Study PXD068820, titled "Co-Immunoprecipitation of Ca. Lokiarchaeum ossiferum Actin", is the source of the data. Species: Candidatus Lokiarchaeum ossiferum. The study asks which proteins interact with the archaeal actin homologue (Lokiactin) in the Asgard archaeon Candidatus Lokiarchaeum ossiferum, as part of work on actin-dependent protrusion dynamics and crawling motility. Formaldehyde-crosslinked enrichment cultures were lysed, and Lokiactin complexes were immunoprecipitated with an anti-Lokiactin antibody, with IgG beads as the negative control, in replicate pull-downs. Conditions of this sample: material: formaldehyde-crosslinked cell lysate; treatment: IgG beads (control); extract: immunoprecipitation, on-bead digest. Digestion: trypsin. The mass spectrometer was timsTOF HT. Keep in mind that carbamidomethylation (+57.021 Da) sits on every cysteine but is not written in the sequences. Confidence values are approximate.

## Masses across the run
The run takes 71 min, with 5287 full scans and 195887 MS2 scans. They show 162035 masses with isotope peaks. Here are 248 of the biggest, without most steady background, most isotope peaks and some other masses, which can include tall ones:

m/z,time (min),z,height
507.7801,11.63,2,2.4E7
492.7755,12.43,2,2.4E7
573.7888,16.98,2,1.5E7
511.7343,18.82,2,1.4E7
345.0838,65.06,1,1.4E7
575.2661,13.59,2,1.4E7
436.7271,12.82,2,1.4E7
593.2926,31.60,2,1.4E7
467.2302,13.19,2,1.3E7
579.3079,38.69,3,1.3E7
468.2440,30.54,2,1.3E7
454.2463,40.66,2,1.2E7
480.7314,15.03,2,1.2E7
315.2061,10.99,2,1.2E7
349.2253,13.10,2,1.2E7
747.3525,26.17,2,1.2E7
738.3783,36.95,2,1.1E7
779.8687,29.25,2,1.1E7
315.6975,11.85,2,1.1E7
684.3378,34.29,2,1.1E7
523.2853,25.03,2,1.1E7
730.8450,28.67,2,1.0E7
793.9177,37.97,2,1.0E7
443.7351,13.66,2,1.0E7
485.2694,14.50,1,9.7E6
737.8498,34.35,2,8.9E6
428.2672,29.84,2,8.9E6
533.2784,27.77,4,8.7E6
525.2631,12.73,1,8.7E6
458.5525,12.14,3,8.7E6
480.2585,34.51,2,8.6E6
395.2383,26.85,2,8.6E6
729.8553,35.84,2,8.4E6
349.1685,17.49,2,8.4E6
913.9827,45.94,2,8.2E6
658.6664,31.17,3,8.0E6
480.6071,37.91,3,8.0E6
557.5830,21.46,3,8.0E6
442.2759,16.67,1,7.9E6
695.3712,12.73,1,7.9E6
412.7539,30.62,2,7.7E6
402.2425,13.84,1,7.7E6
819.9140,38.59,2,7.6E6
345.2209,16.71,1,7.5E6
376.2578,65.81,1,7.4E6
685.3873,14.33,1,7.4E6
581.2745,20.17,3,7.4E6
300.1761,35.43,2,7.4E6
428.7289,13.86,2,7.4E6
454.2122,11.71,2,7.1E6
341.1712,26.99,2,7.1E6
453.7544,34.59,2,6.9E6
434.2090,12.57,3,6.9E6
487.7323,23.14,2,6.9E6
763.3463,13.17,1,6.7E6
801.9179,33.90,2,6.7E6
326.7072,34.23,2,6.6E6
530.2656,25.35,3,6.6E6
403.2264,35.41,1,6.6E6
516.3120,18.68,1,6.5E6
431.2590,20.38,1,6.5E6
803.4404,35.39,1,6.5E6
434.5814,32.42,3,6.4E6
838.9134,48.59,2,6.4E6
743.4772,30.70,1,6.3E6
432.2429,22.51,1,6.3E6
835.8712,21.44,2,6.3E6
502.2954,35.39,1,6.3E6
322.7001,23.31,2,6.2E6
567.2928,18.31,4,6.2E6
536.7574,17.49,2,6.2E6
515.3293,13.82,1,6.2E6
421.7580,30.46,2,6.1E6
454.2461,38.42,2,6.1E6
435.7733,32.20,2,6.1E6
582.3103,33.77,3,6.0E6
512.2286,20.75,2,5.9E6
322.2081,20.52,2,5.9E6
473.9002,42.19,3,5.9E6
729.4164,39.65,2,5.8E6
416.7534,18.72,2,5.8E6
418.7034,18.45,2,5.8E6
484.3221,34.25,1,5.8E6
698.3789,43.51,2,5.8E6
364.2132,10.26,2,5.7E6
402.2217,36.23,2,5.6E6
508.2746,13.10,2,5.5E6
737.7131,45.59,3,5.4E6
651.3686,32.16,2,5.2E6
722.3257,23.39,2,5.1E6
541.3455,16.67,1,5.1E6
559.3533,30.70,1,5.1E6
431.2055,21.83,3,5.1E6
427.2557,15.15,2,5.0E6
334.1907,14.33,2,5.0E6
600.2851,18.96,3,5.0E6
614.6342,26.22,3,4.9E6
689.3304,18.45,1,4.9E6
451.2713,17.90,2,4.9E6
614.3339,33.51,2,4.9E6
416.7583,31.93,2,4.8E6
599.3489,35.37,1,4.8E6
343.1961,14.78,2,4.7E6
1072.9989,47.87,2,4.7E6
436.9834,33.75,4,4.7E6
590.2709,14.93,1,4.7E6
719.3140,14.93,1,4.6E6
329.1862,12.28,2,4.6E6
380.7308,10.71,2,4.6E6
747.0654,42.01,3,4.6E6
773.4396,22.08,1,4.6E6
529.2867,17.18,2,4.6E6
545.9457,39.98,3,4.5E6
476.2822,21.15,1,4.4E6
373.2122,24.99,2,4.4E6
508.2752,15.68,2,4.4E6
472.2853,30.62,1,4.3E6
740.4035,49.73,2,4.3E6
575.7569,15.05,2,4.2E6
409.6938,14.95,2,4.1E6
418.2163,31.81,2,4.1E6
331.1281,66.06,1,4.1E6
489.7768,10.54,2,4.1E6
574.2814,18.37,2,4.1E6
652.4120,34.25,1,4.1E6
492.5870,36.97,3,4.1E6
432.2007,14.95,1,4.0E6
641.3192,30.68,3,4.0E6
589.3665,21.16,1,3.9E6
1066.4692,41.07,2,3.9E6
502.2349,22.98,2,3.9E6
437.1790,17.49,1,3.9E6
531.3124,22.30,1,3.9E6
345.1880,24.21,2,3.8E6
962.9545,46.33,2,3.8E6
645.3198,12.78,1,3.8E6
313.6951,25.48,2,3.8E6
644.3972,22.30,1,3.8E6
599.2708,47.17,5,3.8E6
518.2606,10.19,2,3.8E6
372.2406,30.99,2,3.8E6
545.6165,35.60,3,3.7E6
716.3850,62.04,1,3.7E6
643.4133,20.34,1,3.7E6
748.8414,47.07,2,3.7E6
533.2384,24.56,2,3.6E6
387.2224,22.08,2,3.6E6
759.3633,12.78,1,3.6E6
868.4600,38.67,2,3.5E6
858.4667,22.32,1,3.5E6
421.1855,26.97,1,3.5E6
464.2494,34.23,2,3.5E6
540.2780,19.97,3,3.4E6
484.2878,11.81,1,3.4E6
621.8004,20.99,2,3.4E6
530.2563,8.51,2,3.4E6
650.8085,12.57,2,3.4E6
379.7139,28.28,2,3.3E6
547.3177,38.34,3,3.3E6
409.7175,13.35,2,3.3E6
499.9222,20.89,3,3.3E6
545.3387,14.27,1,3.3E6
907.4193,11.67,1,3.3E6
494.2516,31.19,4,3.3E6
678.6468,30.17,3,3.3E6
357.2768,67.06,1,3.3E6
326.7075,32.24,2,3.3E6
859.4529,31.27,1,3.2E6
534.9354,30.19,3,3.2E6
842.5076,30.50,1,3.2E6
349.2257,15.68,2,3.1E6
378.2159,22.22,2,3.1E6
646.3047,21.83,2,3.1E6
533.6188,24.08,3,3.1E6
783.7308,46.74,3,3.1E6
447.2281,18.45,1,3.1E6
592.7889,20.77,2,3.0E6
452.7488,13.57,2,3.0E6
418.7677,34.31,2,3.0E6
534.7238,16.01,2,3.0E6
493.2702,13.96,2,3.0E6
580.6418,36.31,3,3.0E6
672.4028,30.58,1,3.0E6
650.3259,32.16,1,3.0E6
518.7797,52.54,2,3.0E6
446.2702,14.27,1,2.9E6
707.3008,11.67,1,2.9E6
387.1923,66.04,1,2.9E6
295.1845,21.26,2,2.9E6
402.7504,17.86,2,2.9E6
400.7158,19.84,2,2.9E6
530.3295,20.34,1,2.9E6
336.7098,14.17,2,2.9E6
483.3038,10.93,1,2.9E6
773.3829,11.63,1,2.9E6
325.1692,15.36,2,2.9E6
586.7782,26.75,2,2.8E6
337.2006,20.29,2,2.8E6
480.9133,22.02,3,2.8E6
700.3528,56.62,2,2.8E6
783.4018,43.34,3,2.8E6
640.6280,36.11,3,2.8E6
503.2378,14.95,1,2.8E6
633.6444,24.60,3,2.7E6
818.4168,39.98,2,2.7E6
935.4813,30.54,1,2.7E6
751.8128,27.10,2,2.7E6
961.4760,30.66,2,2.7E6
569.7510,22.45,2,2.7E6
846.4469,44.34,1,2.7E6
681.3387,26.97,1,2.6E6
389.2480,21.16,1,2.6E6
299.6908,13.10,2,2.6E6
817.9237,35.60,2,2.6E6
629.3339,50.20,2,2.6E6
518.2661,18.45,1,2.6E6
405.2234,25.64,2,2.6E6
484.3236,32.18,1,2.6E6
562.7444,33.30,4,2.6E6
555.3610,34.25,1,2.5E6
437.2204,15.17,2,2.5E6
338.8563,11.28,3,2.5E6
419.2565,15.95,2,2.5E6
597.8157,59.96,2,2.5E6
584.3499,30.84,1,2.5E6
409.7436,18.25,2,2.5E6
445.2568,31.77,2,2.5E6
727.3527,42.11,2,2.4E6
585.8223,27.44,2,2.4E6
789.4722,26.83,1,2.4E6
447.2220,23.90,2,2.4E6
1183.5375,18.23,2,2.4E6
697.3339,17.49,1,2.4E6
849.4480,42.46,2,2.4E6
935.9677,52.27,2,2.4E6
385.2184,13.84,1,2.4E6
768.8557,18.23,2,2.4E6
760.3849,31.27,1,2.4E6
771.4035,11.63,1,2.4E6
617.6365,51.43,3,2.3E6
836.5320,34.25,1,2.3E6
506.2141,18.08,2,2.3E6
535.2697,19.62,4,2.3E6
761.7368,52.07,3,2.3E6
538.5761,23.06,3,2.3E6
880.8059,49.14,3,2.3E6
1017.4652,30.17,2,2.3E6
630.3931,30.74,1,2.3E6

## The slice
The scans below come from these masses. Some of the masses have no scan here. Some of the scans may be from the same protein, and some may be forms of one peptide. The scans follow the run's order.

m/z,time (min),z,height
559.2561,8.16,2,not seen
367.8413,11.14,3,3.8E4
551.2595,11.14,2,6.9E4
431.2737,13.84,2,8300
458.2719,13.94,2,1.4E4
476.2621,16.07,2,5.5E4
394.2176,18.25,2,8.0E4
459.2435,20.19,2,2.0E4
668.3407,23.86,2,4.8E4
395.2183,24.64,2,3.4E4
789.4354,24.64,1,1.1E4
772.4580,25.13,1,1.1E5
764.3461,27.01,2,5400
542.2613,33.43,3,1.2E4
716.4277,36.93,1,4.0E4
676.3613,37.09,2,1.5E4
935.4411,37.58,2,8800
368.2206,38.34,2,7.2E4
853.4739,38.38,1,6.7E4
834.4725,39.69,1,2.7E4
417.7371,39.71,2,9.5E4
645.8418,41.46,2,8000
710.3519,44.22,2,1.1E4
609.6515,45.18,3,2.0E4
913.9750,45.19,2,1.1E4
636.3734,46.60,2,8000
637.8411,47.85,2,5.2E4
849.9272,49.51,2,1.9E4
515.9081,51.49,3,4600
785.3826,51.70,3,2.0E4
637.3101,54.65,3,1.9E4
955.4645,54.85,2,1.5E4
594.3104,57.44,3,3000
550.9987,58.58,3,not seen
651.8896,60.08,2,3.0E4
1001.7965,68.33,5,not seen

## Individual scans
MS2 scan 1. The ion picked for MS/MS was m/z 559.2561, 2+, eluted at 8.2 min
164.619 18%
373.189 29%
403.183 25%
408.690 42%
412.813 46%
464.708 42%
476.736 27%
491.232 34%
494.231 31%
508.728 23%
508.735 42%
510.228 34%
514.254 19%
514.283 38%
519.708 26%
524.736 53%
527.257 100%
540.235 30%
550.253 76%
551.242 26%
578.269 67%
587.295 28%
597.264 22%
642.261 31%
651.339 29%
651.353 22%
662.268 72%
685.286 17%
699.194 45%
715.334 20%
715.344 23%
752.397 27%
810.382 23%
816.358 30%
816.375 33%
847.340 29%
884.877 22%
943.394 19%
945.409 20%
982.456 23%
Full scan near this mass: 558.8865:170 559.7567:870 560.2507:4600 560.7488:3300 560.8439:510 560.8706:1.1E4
Hits:
- TAETHGM(ox)AQR	near certain
Peak labels: 403.18 b(4), 408.69 y(7)^2, 464.71 y(8)-NH3^2, 476.74 y(9)-CH4SO^2, 508.74 y(9)^2, 527.26 parent-CH4SO^2, 540.24 b(5), 550.25 parent-H2O^2, 578.27 y(5), 597.26 b(6), 715.33 y(6), 816.38 y(7), 943.39 b(9), 945.41 y(8)

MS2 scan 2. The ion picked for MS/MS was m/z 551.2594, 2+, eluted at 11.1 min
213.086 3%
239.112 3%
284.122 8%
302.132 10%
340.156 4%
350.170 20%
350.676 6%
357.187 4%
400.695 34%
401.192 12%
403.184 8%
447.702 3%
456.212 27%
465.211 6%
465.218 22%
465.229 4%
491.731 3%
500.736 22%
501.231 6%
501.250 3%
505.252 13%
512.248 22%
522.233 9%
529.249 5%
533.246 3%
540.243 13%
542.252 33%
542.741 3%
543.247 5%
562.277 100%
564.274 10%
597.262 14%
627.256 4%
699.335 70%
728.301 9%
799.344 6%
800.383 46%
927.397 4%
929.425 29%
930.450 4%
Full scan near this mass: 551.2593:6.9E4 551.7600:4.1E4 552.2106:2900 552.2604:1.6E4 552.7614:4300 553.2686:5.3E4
Relative to scan 1, the neutral mass is about 15.99 Da lighter. Shared peaks include scan 1's b(4), b(5) and b(6). Moved by the same mass, divided by the ion's charge: scan 1's b(9) to 927.40, y(5) to 562.28, y(6) to 699.34, y(7) to 800.38, y(7)^2 to 400.70.
Hits:
- TAETHGMAQR	near certain
Peak labels: 239.11 internal TH, 284.12 b(3)-H2O, 302.13 b(3), 350.17 y(6)^2, 357.19 y(3)-NH3, 400.70 y(7)^2, 403.18 b(4), 456.21 y(8)-H2O^2, 465.22 y(8)^2, 491.73 y(9)-H2O^2, 500.74 y(9)^2, 505.25 y(4), 512.25 a(5), 522.23 b(5)-H2O, 540.24 b(5), 542.25 parent-H2O^2, 542.74 parent-NH3^2, 562.28 y(5), 597.26 b(6), 699.34 y(6), 728.30 b(7), 799.34 b(8), 800.38 y(7), 927.40 b(9), 929.43 y(8)

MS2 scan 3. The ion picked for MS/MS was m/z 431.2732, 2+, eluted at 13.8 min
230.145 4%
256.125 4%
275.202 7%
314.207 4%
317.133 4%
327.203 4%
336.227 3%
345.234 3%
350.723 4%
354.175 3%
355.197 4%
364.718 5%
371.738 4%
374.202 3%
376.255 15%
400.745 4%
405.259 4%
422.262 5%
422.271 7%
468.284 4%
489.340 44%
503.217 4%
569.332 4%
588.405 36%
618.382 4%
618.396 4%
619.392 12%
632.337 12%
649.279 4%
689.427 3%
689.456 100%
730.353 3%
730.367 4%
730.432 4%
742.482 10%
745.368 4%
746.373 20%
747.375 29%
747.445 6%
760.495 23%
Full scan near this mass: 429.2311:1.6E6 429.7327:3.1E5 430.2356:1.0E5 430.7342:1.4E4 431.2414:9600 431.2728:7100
Hits:
- TATVLTKK	near certain
Peak labels: 314.21 internal TVL, 336.23 y(6)-H2O^2, 345.23 y(6)^2, 355.20 b(4)-H2O, 376.26 y(3), 422.27 parent-H2O^2, 468.28 b(5)-H2O, 489.34 y(4), 569.33 b(6)-H2O, 588.41 y(5), 689.46 y(6), 742.48 y(7)-H2O, 760.50 y(7)

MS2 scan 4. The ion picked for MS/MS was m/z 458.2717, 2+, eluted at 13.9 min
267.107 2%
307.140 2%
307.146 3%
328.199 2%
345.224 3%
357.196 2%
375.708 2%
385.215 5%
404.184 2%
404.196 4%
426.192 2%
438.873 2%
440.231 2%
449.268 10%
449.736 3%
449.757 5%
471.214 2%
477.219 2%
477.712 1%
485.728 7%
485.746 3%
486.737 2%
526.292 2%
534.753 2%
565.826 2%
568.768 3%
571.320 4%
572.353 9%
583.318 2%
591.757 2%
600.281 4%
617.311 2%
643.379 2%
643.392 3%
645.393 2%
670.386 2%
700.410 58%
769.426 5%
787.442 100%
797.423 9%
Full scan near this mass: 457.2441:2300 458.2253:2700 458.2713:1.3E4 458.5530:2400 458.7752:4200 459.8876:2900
Hits:
- KSGANIVAR	near certain
Peak labels: 328.20 y(3)-NH3, 345.22 y(3), 385.22 y(8)-H2O^2, 449.27 parent-H2O^2, 449.76 parent-NH3^2, 571.32 b(6), 572.35 y(5), 643.39 y(6), 670.39 b(7), 700.41 y(7), 769.43 y(8)-H2O, 787.44 y(8)

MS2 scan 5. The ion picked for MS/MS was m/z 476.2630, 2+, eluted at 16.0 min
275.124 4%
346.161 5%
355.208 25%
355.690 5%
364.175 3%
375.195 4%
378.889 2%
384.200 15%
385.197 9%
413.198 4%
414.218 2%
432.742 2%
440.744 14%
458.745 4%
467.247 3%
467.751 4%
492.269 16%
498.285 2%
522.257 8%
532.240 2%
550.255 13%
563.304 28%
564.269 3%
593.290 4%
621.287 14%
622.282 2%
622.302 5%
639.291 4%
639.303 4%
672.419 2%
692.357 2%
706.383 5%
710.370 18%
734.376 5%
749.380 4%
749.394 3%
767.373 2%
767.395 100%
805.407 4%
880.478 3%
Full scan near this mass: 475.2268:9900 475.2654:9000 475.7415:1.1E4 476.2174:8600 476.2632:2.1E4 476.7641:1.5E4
Hits:
- ALGFAHHAK	near certain
Peak labels: 275.12 internal HH, 346.16 internal AHH, 355.21 y(3), 355.69 y(6)^2, 384.20 y(7)^2, 440.74 y(8)^2, 467.75 parent-NH3^2, 492.27 y(4), 563.30 y(5), 706.38 a(7), 710.37 y(6), 734.38 b(7), 767.40 y(7), 805.41 b(8), 880.48 y(8)

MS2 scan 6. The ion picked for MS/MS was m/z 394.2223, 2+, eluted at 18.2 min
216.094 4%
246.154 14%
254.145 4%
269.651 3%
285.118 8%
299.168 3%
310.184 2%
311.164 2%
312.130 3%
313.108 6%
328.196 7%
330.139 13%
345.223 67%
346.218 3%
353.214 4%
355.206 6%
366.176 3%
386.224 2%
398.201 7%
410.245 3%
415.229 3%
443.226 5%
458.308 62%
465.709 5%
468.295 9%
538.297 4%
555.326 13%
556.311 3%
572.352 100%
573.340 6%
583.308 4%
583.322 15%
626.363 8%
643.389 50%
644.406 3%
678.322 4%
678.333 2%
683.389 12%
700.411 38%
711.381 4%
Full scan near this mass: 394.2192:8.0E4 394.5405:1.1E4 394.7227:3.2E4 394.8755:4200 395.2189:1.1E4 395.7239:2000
Relative to scan 4, the neutral mass is about 128.10 Da lighter. Recurring here: that scan's y(3), y(5), y(6) and y(7). Moved by the same mass: scan 4's b(6) to 443.23 (b(5) here).
Hits:
- SGANIVAR	near certain
Peak labels: 216.09 b(3), 246.15 y(2), 312.13 b(4)-H2O, 313.11 b(4)-NH3, 328.20 y(3)-NH3, 330.14 b(4), 345.22 y(3), 415.23 a(5), 443.23 b(5), 458.31 y(4), 555.33 y(5)-NH3, 572.35 y(5), 626.36 y(6)-NH3, 643.39 y(6), 683.39 y(7)-NH3, 700.41 y(7)

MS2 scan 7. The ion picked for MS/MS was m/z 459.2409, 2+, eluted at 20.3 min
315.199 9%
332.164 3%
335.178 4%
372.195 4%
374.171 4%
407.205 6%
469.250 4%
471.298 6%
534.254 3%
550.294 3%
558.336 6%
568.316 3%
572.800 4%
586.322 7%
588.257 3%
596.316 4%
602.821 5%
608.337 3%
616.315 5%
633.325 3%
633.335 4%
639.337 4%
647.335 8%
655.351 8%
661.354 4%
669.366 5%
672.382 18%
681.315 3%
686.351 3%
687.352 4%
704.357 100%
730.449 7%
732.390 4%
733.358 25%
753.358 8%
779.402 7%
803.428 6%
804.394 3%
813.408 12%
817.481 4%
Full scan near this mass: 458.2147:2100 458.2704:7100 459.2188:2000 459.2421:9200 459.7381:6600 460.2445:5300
Hits:
- AIM(ox)DGVPAK	near certain
Peak labels: 315.20 y(3), 332.16 b(3), 471.30 y(5), 568.32 y(6)-H2O, 586.32 y(6), 733.36 y(7), 753.36 b(8)-H2O

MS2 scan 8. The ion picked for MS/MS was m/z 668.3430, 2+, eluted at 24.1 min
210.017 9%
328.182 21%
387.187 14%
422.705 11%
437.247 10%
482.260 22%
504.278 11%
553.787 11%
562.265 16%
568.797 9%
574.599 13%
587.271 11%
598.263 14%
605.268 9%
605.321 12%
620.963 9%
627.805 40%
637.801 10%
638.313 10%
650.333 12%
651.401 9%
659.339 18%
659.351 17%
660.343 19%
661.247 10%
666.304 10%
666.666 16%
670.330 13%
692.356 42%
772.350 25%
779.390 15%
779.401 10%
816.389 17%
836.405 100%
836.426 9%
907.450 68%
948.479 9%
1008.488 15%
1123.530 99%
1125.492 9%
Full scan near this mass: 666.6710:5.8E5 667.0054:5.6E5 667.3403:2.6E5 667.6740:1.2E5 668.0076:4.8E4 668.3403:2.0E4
Hits:
- IVDTAGSSTSIER	near certain
Peak labels: 328.18 b(3), 387.19 internal VDTA, 482.26 b(5)-H2O, 504.28 y(4), 562.27 y(11)^2, 605.32 y(5), 659.34 parent-H2O^2, 692.36 y(6), 779.39 y(7), 836.41 y(8), 907.45 y(9), 1008.49 y(10), 1123.53 y(11)

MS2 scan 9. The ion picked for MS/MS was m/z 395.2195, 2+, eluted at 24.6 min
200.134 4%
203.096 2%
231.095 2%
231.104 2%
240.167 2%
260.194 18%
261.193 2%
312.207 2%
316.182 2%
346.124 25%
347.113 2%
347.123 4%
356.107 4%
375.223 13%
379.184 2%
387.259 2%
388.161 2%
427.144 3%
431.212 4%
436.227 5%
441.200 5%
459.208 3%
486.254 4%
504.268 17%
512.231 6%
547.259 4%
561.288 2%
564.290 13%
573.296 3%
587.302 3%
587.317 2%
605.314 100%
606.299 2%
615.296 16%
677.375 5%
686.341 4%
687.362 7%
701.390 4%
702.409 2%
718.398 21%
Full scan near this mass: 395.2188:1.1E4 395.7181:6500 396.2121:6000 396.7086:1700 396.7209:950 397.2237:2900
Hits:
- ALTEDLK	very likely
Peak labels: 260.19 y(2), 346.12 internal TED, 375.22 y(3), 459.21 internal LTED, 486.25 y(4)-H2O, 504.27 y(4), 512.23 b(5)-H2O, 587.30 y(5)-H2O, 605.31 y(5), 718.40 y(6)

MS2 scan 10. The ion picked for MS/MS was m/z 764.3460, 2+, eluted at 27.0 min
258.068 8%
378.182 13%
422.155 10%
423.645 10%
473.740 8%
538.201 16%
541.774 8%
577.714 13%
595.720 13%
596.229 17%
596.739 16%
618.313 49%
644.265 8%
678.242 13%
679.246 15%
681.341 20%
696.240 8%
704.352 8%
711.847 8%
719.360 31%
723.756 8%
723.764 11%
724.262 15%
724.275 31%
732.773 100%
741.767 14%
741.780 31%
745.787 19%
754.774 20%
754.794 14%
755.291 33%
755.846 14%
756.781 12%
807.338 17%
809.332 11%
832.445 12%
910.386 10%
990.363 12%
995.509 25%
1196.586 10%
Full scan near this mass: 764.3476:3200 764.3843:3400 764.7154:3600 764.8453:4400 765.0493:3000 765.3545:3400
Hits:
- DTDGGSYITPTSADK	very likely
Peak labels: 541.77 y(10)^2, 618.31 y(6), 678.24 b(7)-H2O, 719.36 y(7), 809.33 b(8), 832.45 y(8), 910.39 b(9), 995.51 y(9), 1196.59 y(12)

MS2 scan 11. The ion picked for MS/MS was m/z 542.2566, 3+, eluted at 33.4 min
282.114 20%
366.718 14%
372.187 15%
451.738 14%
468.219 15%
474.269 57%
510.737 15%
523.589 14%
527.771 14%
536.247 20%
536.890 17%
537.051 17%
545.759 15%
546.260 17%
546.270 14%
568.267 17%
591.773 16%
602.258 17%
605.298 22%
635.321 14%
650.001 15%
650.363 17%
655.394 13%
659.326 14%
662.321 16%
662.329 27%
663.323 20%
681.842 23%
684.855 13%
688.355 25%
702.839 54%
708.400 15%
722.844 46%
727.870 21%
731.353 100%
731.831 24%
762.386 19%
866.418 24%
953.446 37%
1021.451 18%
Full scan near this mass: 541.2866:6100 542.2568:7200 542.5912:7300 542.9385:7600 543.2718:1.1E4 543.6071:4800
Hits:
- YGSVQHSGFGMGIER	near certain
Peak labels: 372.19 internal GSVQ, 468.22 y(9)-H2O^2, 474.27 y(4), 510.74 b(10)^2, 536.25 parent-H2O^3, 545.76 y(10)^2, 546.26 y(10)^2+i, 605.30 y(5), 659.33 y(12)^2, 662.33 y(6), 702.84 y(13)^2, 722.84 y(14)-NH3^2, 731.35 y(14)^2, 866.42 y(8), 953.45 y(9)

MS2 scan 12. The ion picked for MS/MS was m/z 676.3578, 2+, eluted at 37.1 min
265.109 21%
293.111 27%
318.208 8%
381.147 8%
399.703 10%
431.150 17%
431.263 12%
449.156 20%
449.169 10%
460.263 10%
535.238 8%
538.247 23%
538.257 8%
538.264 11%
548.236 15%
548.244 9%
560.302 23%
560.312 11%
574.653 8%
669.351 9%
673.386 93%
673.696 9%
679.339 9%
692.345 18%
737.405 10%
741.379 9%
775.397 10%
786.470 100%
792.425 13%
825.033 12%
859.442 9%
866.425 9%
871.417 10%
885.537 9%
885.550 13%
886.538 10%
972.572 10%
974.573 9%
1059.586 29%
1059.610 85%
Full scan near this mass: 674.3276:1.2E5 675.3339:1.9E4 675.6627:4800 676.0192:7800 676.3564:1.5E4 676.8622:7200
Hits:
- YESSVIIEGNIK	near certain
Peak labels: 293.11 b(2), 431.26 y(4), 449.17 b(4)-H2O, 548.24 b(5)-H2O, 560.30 y(5), 673.39 y(6), 679.34 b(6), 786.47 y(7), 792.43 b(7), 885.54 y(8), 972.57 y(9), 1059.61 y(10)

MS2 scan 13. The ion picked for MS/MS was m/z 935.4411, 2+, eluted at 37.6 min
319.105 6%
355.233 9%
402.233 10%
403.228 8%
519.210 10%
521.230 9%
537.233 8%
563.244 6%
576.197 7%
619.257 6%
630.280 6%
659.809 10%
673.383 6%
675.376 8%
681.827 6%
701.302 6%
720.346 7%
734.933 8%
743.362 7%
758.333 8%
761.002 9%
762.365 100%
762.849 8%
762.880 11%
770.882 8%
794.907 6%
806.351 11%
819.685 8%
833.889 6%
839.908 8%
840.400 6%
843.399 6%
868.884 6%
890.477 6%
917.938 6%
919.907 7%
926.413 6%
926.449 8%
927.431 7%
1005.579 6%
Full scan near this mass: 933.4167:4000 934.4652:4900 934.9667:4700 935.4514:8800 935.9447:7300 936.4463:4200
Hits:
- NASTYTESDDLASITPGK	toss-up
Peak labels: 402.23 y(4), 519.21 b(5)-H2O, 537.23 b(5), 673.38 y(7), 833.89 y(16)-H2O^2, 926.45 parent-H2O^2

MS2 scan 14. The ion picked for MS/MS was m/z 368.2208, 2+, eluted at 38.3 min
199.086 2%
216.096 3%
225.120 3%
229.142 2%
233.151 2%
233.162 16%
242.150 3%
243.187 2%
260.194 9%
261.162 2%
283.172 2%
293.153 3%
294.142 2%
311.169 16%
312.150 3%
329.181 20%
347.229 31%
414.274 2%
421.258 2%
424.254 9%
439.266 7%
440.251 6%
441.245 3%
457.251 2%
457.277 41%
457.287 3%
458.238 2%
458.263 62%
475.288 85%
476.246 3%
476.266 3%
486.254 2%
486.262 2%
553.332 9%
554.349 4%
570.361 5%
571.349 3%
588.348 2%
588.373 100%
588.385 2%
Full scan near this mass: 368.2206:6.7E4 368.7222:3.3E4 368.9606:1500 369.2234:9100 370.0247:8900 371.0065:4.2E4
Hits: unassigned

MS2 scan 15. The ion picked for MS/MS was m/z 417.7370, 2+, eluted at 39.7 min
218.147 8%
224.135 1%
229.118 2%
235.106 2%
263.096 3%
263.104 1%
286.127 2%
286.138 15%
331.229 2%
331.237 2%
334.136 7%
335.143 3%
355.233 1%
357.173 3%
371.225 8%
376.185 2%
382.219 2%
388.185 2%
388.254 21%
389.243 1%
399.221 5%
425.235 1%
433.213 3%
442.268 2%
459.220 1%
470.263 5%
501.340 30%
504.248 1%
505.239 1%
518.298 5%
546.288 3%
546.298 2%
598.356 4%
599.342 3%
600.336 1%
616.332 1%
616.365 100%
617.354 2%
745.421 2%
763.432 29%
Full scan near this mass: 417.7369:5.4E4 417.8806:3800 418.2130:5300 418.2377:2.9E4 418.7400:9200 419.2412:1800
Hits:
- AFDLGIAK	near certain
Peak labels: 218.15 y(2), 229.12 internal DL, 235.11 internal FD-CO, 263.10 internal FD, 286.14 internal DLG, 331.24 y(3), 334.14 b(3), 355.23 internal LGIA, 371.23 y(4)-NH3, 376.19 internal FDL, 382.22 y(7)^2, 388.25 y(4), 399.22 internal DLGI, 501.34 y(5), 504.25 b(5), 598.36 y(6)-H2O, 599.34 y(6)-NH3, 616.37 y(6), 745.42 y(7)-H2O, 763.43 y(7)

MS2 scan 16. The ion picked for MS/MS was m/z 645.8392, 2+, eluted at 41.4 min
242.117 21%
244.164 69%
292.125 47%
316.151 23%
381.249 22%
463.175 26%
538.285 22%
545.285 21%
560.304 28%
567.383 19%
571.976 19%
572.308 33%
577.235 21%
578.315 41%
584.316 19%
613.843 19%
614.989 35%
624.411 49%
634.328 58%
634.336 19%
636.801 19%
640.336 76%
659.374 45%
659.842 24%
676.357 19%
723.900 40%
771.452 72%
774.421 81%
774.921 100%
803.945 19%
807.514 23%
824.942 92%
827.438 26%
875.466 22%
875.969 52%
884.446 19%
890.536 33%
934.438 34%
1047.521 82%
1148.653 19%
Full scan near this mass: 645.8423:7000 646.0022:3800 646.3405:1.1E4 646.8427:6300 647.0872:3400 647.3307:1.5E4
Hits:
- FGSEVM(ox)GPLIPK	near certain
Peak labels: 244.16 y(2), 292.13 b(3), 316.15 internal SEV, 381.25 internal GPLI, 567.38 y(5), 572.31 y(11)^2, 613.84 parent-CH4SO^2, 624.41 y(6), 771.45 y(7), 934.44 b(9), 1047.52 b(10)

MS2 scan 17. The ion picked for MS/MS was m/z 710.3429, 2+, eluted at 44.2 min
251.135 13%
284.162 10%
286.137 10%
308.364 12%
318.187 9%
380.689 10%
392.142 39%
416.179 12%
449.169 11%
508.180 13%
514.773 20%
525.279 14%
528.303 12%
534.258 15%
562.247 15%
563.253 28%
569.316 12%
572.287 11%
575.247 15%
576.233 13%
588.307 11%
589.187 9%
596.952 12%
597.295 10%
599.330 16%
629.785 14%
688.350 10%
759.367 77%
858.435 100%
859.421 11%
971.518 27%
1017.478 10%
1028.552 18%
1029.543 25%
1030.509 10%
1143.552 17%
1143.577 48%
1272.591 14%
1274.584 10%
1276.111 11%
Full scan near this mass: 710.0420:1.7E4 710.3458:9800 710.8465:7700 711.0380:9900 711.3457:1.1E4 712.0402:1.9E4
Hits:
- FEDGLVCAMIHK	near certain
Peak labels: 392.14 b(3), 449.17 b(4), 514.77 y(9)^2, 528.30 y(4), 534.26 a(5), 562.25 b(5), 572.29 y(10)^2, 599.33 y(5), 759.37 y(6), 858.44 y(7), 971.52 y(8), 1028.55 y(9), 1143.58 y(10), 1272.59 y(11)

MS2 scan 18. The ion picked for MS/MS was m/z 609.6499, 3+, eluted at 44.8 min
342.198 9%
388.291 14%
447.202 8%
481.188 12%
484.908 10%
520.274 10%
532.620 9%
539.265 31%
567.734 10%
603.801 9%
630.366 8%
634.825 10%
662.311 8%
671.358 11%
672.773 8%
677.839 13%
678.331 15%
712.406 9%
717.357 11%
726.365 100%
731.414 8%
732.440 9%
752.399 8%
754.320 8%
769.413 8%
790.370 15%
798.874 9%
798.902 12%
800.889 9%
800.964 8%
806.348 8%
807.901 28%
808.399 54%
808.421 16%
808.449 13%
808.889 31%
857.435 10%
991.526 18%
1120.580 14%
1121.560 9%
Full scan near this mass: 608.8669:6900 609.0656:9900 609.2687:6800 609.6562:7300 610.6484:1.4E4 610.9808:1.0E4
Hits:
- IVYPSFEEMQTNLKK	near certain
Peak labels: 388.29 y(3), 677.84 y(11)^2, 717.36 y(12)-H2O^2, 726.37 y(12)^2, 798.90 y(13)-H2O^2, 807.90 y(13)^2, 808.40 y(13)^2+i, 857.44 y(14)^2, 991.53 y(8), 1120.58 y(9)

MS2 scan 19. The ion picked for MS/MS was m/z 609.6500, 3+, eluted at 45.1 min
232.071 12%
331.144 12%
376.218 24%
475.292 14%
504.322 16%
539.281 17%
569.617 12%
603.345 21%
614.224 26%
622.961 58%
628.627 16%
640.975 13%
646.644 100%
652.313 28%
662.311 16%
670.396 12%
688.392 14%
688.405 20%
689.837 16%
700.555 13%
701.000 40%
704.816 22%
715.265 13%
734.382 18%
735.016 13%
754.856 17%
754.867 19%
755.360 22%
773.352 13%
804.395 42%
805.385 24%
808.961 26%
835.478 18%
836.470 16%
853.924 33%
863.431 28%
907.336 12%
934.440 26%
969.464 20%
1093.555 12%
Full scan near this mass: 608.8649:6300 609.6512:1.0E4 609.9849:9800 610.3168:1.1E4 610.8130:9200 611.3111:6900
Hits:
- KIVYPSFEEMQTNLK	near certain
Peak labels: 475.29 y(4), 504.32 b(4), 603.35 y(5), 662.31 y(11)^2, 670.40 b(6)-H2O, 688.41 b(6), 734.38 y(6), 835.48 b(7), 863.43 y(7), 1093.56 b(9)

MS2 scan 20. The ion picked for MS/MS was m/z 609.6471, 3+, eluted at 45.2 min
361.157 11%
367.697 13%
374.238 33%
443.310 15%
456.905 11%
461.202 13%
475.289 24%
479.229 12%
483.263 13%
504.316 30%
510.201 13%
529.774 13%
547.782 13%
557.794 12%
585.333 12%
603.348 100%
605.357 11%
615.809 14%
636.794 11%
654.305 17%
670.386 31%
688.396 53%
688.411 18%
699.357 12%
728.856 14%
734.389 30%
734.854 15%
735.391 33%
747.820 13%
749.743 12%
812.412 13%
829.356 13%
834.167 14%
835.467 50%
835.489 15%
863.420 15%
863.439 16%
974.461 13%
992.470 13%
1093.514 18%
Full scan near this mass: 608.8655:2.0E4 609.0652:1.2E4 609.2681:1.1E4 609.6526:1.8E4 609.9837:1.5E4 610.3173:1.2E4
Same precursor as scan 19 and at about the same time. The peaks in common include that scan's b(4), b(6), b(7), y(4), y(5), y(6) and y(7).
Hits:
- KIVYPSFEEMQTNLK	near certain
Peak labels: 367.70 y(6)^2, 374.24 y(3), 461.20 internal PSFE, 475.29 y(4), 504.32 b(4), 585.33 y(5)-H2O, 603.35 y(5), 670.39 b(6)-H2O, 688.40 b(6), 734.39 y(6), 734.85 y(12)-H2O^2, 835.47 b(7), 863.42 y(7), 974.46 y(8)-H2O, 992.47 y(8)

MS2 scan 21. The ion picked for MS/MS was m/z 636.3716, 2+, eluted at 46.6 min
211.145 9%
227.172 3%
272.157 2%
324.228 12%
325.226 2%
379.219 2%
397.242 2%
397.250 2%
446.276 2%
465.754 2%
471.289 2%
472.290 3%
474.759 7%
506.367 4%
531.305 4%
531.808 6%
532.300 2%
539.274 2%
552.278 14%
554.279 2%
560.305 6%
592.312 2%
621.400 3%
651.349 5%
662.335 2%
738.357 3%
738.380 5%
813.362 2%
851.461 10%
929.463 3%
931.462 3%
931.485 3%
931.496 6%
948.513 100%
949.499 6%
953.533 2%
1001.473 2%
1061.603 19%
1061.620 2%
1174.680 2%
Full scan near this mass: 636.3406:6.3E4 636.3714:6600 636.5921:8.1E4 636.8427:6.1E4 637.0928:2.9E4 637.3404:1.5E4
Hits:
- PIIPLSVYQNK	near certain
Peak labels: 211.15 b(2), 324.23 b(3), 397.24 internal PLSV, 465.75 y(8)-H2O^2, 474.76 y(8)^2, 531.31 y(9)^2, 552.28 y(4), 560.31 internal PLSVY, 621.40 b(6), 651.35 y(5), 738.38 y(6), 851.46 y(7), 931.49 y(8)-NH3, 948.51 y(8), 1061.60 y(9), 1174.68 y(10)

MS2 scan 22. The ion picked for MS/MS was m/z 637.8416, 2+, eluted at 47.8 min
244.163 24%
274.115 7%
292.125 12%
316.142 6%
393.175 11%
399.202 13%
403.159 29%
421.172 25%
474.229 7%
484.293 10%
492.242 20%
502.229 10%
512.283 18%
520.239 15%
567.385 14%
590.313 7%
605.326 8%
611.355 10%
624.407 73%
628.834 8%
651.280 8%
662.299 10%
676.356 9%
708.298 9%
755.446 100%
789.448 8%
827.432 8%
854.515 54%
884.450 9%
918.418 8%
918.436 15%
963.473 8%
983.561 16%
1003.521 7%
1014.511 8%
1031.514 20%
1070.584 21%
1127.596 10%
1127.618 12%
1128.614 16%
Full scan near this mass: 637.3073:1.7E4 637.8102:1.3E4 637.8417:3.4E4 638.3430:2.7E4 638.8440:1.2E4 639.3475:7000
Relative to scan 16, this peptide measures about 16.00 Da lighter. Shared peaks include that scan's b(3), y(2), y(5) and y(6). Moved by the same mass: that scan's b(9) to 918.44, b(10) to 1031.51, y(7) to 755.45.
Hits:
- FGSEVMGPLIPK	near certain
Peak labels: 244.16 y(2), 274.12 b(3)-H2O, 292.13 b(3), 393.18 a(4), 399.20 internal MGPL, 403.16 b(4)-H2O, 421.17 b(4), 492.24 a(5), 502.23 b(5)-H2O, 520.24 b(5), 567.39 y(5), 624.41 y(6), 628.83 parent-H2O^2, 651.28 b(6), 708.30 b(7), 755.45 y(7), 854.52 y(8), 918.44 b(9), 983.56 y(9), 1003.52 a(10), 1031.51 b(10), 1070.58 y(10), 1127.62 y(11), 1128.61 y(11)+i

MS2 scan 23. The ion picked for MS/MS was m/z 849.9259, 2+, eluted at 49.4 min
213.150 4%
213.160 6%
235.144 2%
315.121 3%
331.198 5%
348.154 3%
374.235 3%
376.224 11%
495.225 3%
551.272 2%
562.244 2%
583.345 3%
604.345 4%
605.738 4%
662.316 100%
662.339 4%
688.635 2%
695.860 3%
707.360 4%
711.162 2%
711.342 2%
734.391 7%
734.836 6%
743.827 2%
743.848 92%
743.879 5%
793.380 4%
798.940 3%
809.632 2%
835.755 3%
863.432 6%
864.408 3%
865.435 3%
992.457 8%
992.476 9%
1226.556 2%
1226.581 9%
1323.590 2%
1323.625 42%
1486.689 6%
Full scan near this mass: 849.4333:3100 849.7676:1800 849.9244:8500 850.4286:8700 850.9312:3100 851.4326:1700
Against scan 20, this peptide measures about 128.08 Da lighter. The peaks in common include scan 20's y(3), y(6), y(7) and y(8). Shifted by that mass: scan 20's b(4) to 376.22 (b(3) here).
Hits:
- IVYPSFEEMQTNLK	near certain
Peak labels: 213.16 b(2), 348.15 internal YPS, 374.24 y(3), 376.22 b(3), 495.23 internal YPSF, 662.32 y(11)^2, 734.39 y(6), 734.84 y(12)-H2O^2, 743.85 y(12)^2, 793.38 y(13)^2, 863.43 y(7), 992.48 y(8), 1226.58 y(10), 1323.63 y(11), 1486.69 y(12)

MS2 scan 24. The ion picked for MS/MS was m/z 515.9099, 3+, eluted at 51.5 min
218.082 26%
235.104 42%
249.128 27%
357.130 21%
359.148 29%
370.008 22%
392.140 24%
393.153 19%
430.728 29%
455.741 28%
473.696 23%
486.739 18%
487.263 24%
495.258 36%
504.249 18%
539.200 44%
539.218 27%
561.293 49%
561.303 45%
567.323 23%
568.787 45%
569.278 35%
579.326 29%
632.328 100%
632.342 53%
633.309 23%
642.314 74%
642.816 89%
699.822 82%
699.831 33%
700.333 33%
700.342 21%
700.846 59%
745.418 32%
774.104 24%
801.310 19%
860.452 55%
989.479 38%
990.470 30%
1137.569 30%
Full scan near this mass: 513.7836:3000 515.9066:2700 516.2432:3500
Hits:
- FDFFEDLAEERK	near certain
Peak labels: 235.10 a(2), 430.73 y(7)^2, 486.74 y(8)-NH3^2, 495.26 y(8)^2, 539.22 internal DFFE, 561.30 y(4), 568.79 y(9)^2, 632.34 y(5), 633.31 y(10)-H2O^2, 642.31 y(10)^2, 642.82 y(10)^2+i, 699.83 y(11)^2, 700.33 y(11)^2+i, 745.42 y(6), 801.31 b(6), 860.45 y(7), 989.48 y(8)

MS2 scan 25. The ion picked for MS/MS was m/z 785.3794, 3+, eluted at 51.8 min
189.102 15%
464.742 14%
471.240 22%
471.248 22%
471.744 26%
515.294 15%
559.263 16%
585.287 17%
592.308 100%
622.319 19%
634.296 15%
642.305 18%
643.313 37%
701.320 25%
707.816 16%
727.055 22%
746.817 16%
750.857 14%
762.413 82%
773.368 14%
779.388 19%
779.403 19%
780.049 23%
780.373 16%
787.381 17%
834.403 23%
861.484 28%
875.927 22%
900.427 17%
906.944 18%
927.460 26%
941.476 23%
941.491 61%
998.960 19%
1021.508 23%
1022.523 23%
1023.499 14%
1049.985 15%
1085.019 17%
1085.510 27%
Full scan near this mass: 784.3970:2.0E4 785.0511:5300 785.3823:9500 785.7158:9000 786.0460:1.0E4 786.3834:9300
Hits: no peptide assigned

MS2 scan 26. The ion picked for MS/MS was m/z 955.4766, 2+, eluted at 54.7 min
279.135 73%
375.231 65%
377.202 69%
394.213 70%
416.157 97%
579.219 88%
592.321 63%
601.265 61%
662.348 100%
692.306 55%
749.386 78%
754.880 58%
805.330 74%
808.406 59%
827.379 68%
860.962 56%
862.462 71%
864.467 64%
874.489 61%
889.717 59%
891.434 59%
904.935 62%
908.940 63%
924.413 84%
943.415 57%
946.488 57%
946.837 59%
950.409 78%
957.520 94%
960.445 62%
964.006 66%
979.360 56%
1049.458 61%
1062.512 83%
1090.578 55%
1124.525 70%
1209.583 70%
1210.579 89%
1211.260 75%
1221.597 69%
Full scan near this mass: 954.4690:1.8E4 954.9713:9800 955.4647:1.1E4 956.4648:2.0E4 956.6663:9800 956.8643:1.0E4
Hits:
- DYHYIQEVLSPDFVGK	very likely
Peak labels: 416.16 b(3), 579.22 b(4), 662.35 y(6), 692.31 b(5), 749.39 y(7), 862.46 y(8), 1090.58 y(10)

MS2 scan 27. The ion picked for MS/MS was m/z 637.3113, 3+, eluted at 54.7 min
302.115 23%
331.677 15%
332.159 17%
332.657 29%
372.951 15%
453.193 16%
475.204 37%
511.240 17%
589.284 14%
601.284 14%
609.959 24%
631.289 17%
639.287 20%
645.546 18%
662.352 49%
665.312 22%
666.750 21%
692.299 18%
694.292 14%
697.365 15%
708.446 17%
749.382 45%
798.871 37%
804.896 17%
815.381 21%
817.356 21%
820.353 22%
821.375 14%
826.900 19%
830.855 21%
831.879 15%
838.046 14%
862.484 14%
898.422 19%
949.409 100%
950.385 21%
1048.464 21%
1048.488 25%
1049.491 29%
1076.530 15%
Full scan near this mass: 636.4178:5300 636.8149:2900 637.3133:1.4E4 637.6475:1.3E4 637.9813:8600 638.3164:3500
The same neutral mass as scan 26, at another charge and at about the same time. Recurring here: that scan's b(5), y(6) and y(7).
Hits:
- DYHYIQEVLSPDFVGK	very likely
Peak labels: 331.68 y(6)^2, 475.20 b(7)^2, 662.35 y(6), 692.30 b(5), 749.38 y(7), 820.35 b(6), 862.48 y(8), 949.41 b(7), 1048.46 b(8)

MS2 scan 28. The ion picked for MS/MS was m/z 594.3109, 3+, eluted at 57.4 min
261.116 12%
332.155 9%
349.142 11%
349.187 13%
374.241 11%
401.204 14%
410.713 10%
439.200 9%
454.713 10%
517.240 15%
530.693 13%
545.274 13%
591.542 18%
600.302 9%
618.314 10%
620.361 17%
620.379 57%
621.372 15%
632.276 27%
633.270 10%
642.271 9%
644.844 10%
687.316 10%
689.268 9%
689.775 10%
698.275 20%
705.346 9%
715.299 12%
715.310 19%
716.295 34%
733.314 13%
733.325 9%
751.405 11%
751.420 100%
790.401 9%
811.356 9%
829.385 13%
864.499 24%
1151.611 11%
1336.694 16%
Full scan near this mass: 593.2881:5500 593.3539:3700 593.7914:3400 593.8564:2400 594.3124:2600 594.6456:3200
Hits:
- AIPYANADTIMFVNIK	very likely
Peak labels: 374.24 y(3), 401.20 internal ADTI, 517.24 internal PYANA, 620.38 y(5), 751.42 y(6), 790.40 y(14)-NH3^2, 864.50 y(7), 1151.61 y(10), 1336.69 y(12)

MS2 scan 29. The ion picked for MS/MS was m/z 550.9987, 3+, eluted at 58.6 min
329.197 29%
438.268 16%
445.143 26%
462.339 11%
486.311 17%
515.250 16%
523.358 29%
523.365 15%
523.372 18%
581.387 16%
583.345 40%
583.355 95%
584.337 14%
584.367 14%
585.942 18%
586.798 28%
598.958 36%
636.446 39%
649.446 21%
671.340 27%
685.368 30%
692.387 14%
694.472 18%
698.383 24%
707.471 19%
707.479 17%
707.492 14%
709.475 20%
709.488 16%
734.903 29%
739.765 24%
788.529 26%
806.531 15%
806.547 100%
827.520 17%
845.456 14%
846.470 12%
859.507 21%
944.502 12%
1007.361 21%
Hits:
- KPIAIIAVFDPITPR	near certain
Peak labels: 523.36 b(5), 583.36 y(5), 636.45 b(6), 698.38 y(6), 707.48 b(7), 788.53 b(8)-H2O, 806.55 b(8), 845.46 y(7)

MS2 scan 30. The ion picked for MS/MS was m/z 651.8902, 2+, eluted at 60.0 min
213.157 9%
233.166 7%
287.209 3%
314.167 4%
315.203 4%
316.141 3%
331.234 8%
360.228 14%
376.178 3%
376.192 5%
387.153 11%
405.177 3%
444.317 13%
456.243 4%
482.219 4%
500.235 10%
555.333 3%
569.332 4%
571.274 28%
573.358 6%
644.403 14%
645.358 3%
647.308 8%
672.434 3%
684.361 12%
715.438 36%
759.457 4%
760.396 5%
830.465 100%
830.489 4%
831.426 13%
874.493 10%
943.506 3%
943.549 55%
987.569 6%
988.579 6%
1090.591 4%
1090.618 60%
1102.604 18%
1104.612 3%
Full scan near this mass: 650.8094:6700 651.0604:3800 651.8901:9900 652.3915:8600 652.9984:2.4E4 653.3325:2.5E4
Hits:
- VLFIDAAELAIK	near certain
Peak labels: 213.16 b(2), 331.23 y(3), 360.23 b(3), 387.15 internal DAAE, 444.32 y(4), 573.36 y(5), 644.40 y(6), 715.44 y(7), 830.47 y(8), 943.55 y(9), 1090.62 y(10)
Apparently also in the isolation window: SLDLDSIIAEVK, charge 2, m/z 651.86; its peaks: 672.43 y(6), 759.46 y(7), 874.49 y(8), 987.57 y(9), 1102.60 y(10)

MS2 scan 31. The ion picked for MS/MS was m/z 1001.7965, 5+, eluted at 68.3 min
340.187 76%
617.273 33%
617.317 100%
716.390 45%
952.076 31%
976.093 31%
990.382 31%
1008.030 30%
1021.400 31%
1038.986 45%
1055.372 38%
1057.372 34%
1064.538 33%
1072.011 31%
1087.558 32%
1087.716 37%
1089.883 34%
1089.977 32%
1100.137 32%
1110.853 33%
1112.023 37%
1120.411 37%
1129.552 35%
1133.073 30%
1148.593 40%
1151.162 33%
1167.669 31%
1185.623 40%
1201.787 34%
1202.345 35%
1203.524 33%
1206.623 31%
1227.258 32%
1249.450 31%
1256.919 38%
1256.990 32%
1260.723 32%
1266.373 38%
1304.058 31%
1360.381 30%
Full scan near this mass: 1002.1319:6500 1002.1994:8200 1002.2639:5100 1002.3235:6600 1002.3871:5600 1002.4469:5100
Hits: none found

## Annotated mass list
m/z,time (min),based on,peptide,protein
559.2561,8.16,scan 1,TAETHGM(ox)AQR,Indolepyruvate oxidoreductase subunit IorB (A0ABY6HZF7)
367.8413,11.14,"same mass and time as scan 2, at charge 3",TAETHGMAQR,Indolepyruvate oxidoreductase subunit IorB (A0ABY6HZF7)
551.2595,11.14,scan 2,TAETHGMAQR,Indolepyruvate oxidoreductase subunit IorB (A0ABY6HZF7)
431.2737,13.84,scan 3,TATVLTKK,Archaeal histone A (A0ABY6HML1)
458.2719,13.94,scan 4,KSGANIVAR,Archaeal histone A (A0ABY6HML1)
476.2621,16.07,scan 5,ALGFAHHAK,Archaeal histone A (A0ABY6HML1)
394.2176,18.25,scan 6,SGANIVAR,Archaeal histone A (A0ABY6HML1)
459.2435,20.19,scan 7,AIM(ox)DGVPAK,Indolepyruvate oxidoreductase subunit IorB (A0ABY6HZF7)
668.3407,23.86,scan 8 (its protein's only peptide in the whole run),IVDTAGSSTSIER,Carbohydrate kinase PfkB domain-containing protein (A0ABY6HXT3) (rests on one peptide)
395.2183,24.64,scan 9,ALTEDLK,Asparagine--tRNA ligase (A0ABY6I088)
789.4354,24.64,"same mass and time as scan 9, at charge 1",ALTEDLK,Asparagine--tRNA ligase (A0ABY6I088)
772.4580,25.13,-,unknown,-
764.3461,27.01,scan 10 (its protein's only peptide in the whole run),DTDGGSYITPTSADK,Zinc finger ZPR1-type domain-containing protein (A0ABY6HRJ7) (rests on one peptide)
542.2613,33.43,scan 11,YGSVQHSGFGMGIER,Asparagine--tRNA ligase (A0ABY6I088)
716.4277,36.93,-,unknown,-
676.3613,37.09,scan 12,YESSVIIEGNIK,Asparagine--tRNA ligase (A0ABY6I088)
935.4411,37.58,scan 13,NASTYTESDDLASITPGK (uncertain),"GTP-binding protein (A0ABY6HKA3), if the peptide is right"
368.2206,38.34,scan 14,unknown,-
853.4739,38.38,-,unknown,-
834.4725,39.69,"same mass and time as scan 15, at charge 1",AFDLGIAK,Indolepyruvate oxidoreductase subunit IorB (A0ABY6HZF7)
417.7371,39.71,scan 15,AFDLGIAK,Indolepyruvate oxidoreductase subunit IorB (A0ABY6HZF7)
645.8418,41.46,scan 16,FGSEVM(ox)GPLIPK,Indolepyruvate oxidoreductase subunit IorB (A0ABY6HZF7)
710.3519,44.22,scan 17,FEDGLVCAMIHK,Asparagine--tRNA ligase (A0ABY6I088)
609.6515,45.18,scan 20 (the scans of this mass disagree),KIVYPSFEEMQTNLK,Indolepyruvate oxidoreductase subunit IorB (A0ABY6HZF7)
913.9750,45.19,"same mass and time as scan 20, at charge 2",KIVYPSFEEMQTNLK,Indolepyruvate oxidoreductase subunit IorB (A0ABY6HZF7)
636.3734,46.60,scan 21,PIIPLSVYQNK,Indolepyruvate oxidoreductase subunit IorB (A0ABY6HZF7)
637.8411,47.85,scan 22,FGSEVMGPLIPK,Indolepyruvate oxidoreductase subunit IorB (A0ABY6HZF7)
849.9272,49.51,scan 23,IVYPSFEEMQTNLK,Indolepyruvate oxidoreductase subunit IorB (A0ABY6HZF7)
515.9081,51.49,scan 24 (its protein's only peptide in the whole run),FDFFEDLAEERK,Uncharacterized protein (A0ABY6HV94) (rests on one peptide)
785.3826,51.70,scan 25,unknown,-
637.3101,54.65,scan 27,DYHYIQEVLSPDFVGK,Asparagine--tRNA ligase (A0ABY6I088)
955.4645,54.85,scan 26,DYHYIQEVLSPDFVGK,Asparagine--tRNA ligase (A0ABY6I088)
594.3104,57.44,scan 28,AIPYANADTIMFVNIK,Indolepyruvate oxidoreductase subunit IorB (A0ABY6HZF7)
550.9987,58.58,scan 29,KPIAIIAVFDPITPR,GTP-binding protein (A0ABY6HKA3)
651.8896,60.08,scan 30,VLFIDAAELAIK,Indolepyruvate oxidoreductase subunit IorB (A0ABY6HZF7)
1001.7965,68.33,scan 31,unknown,-

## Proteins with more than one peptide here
- Scans 1, 2, 7, 15, 16, 18, 19, 20, 21, 22, 23, 28 and 30: 10 peptides of Indolepyruvate oxidoreductase subunit IorB (NEF87_005011, A0ABY6HZF7). These scans cover residues 38-47, 57-68, 85-127, 132-143, 174-182 and 190-197 of its 205 residues.
- Scans 3, 4, 5 and 6: 4 peptides of Archaeal histone A (NEF87_000915, A0ABY6HML1). These scans cover residues 19-27 and 40-56 of its 72 residues.
- Scans 9, 11, 12, 17, 26 and 27: 5 peptides of Asparagine--tRNA ligase (NEF87_004514, A0ABY6I088). These scans cover residues 6-21, 72-83, 243-254, 312-318 and 393-407 of its 433 residues.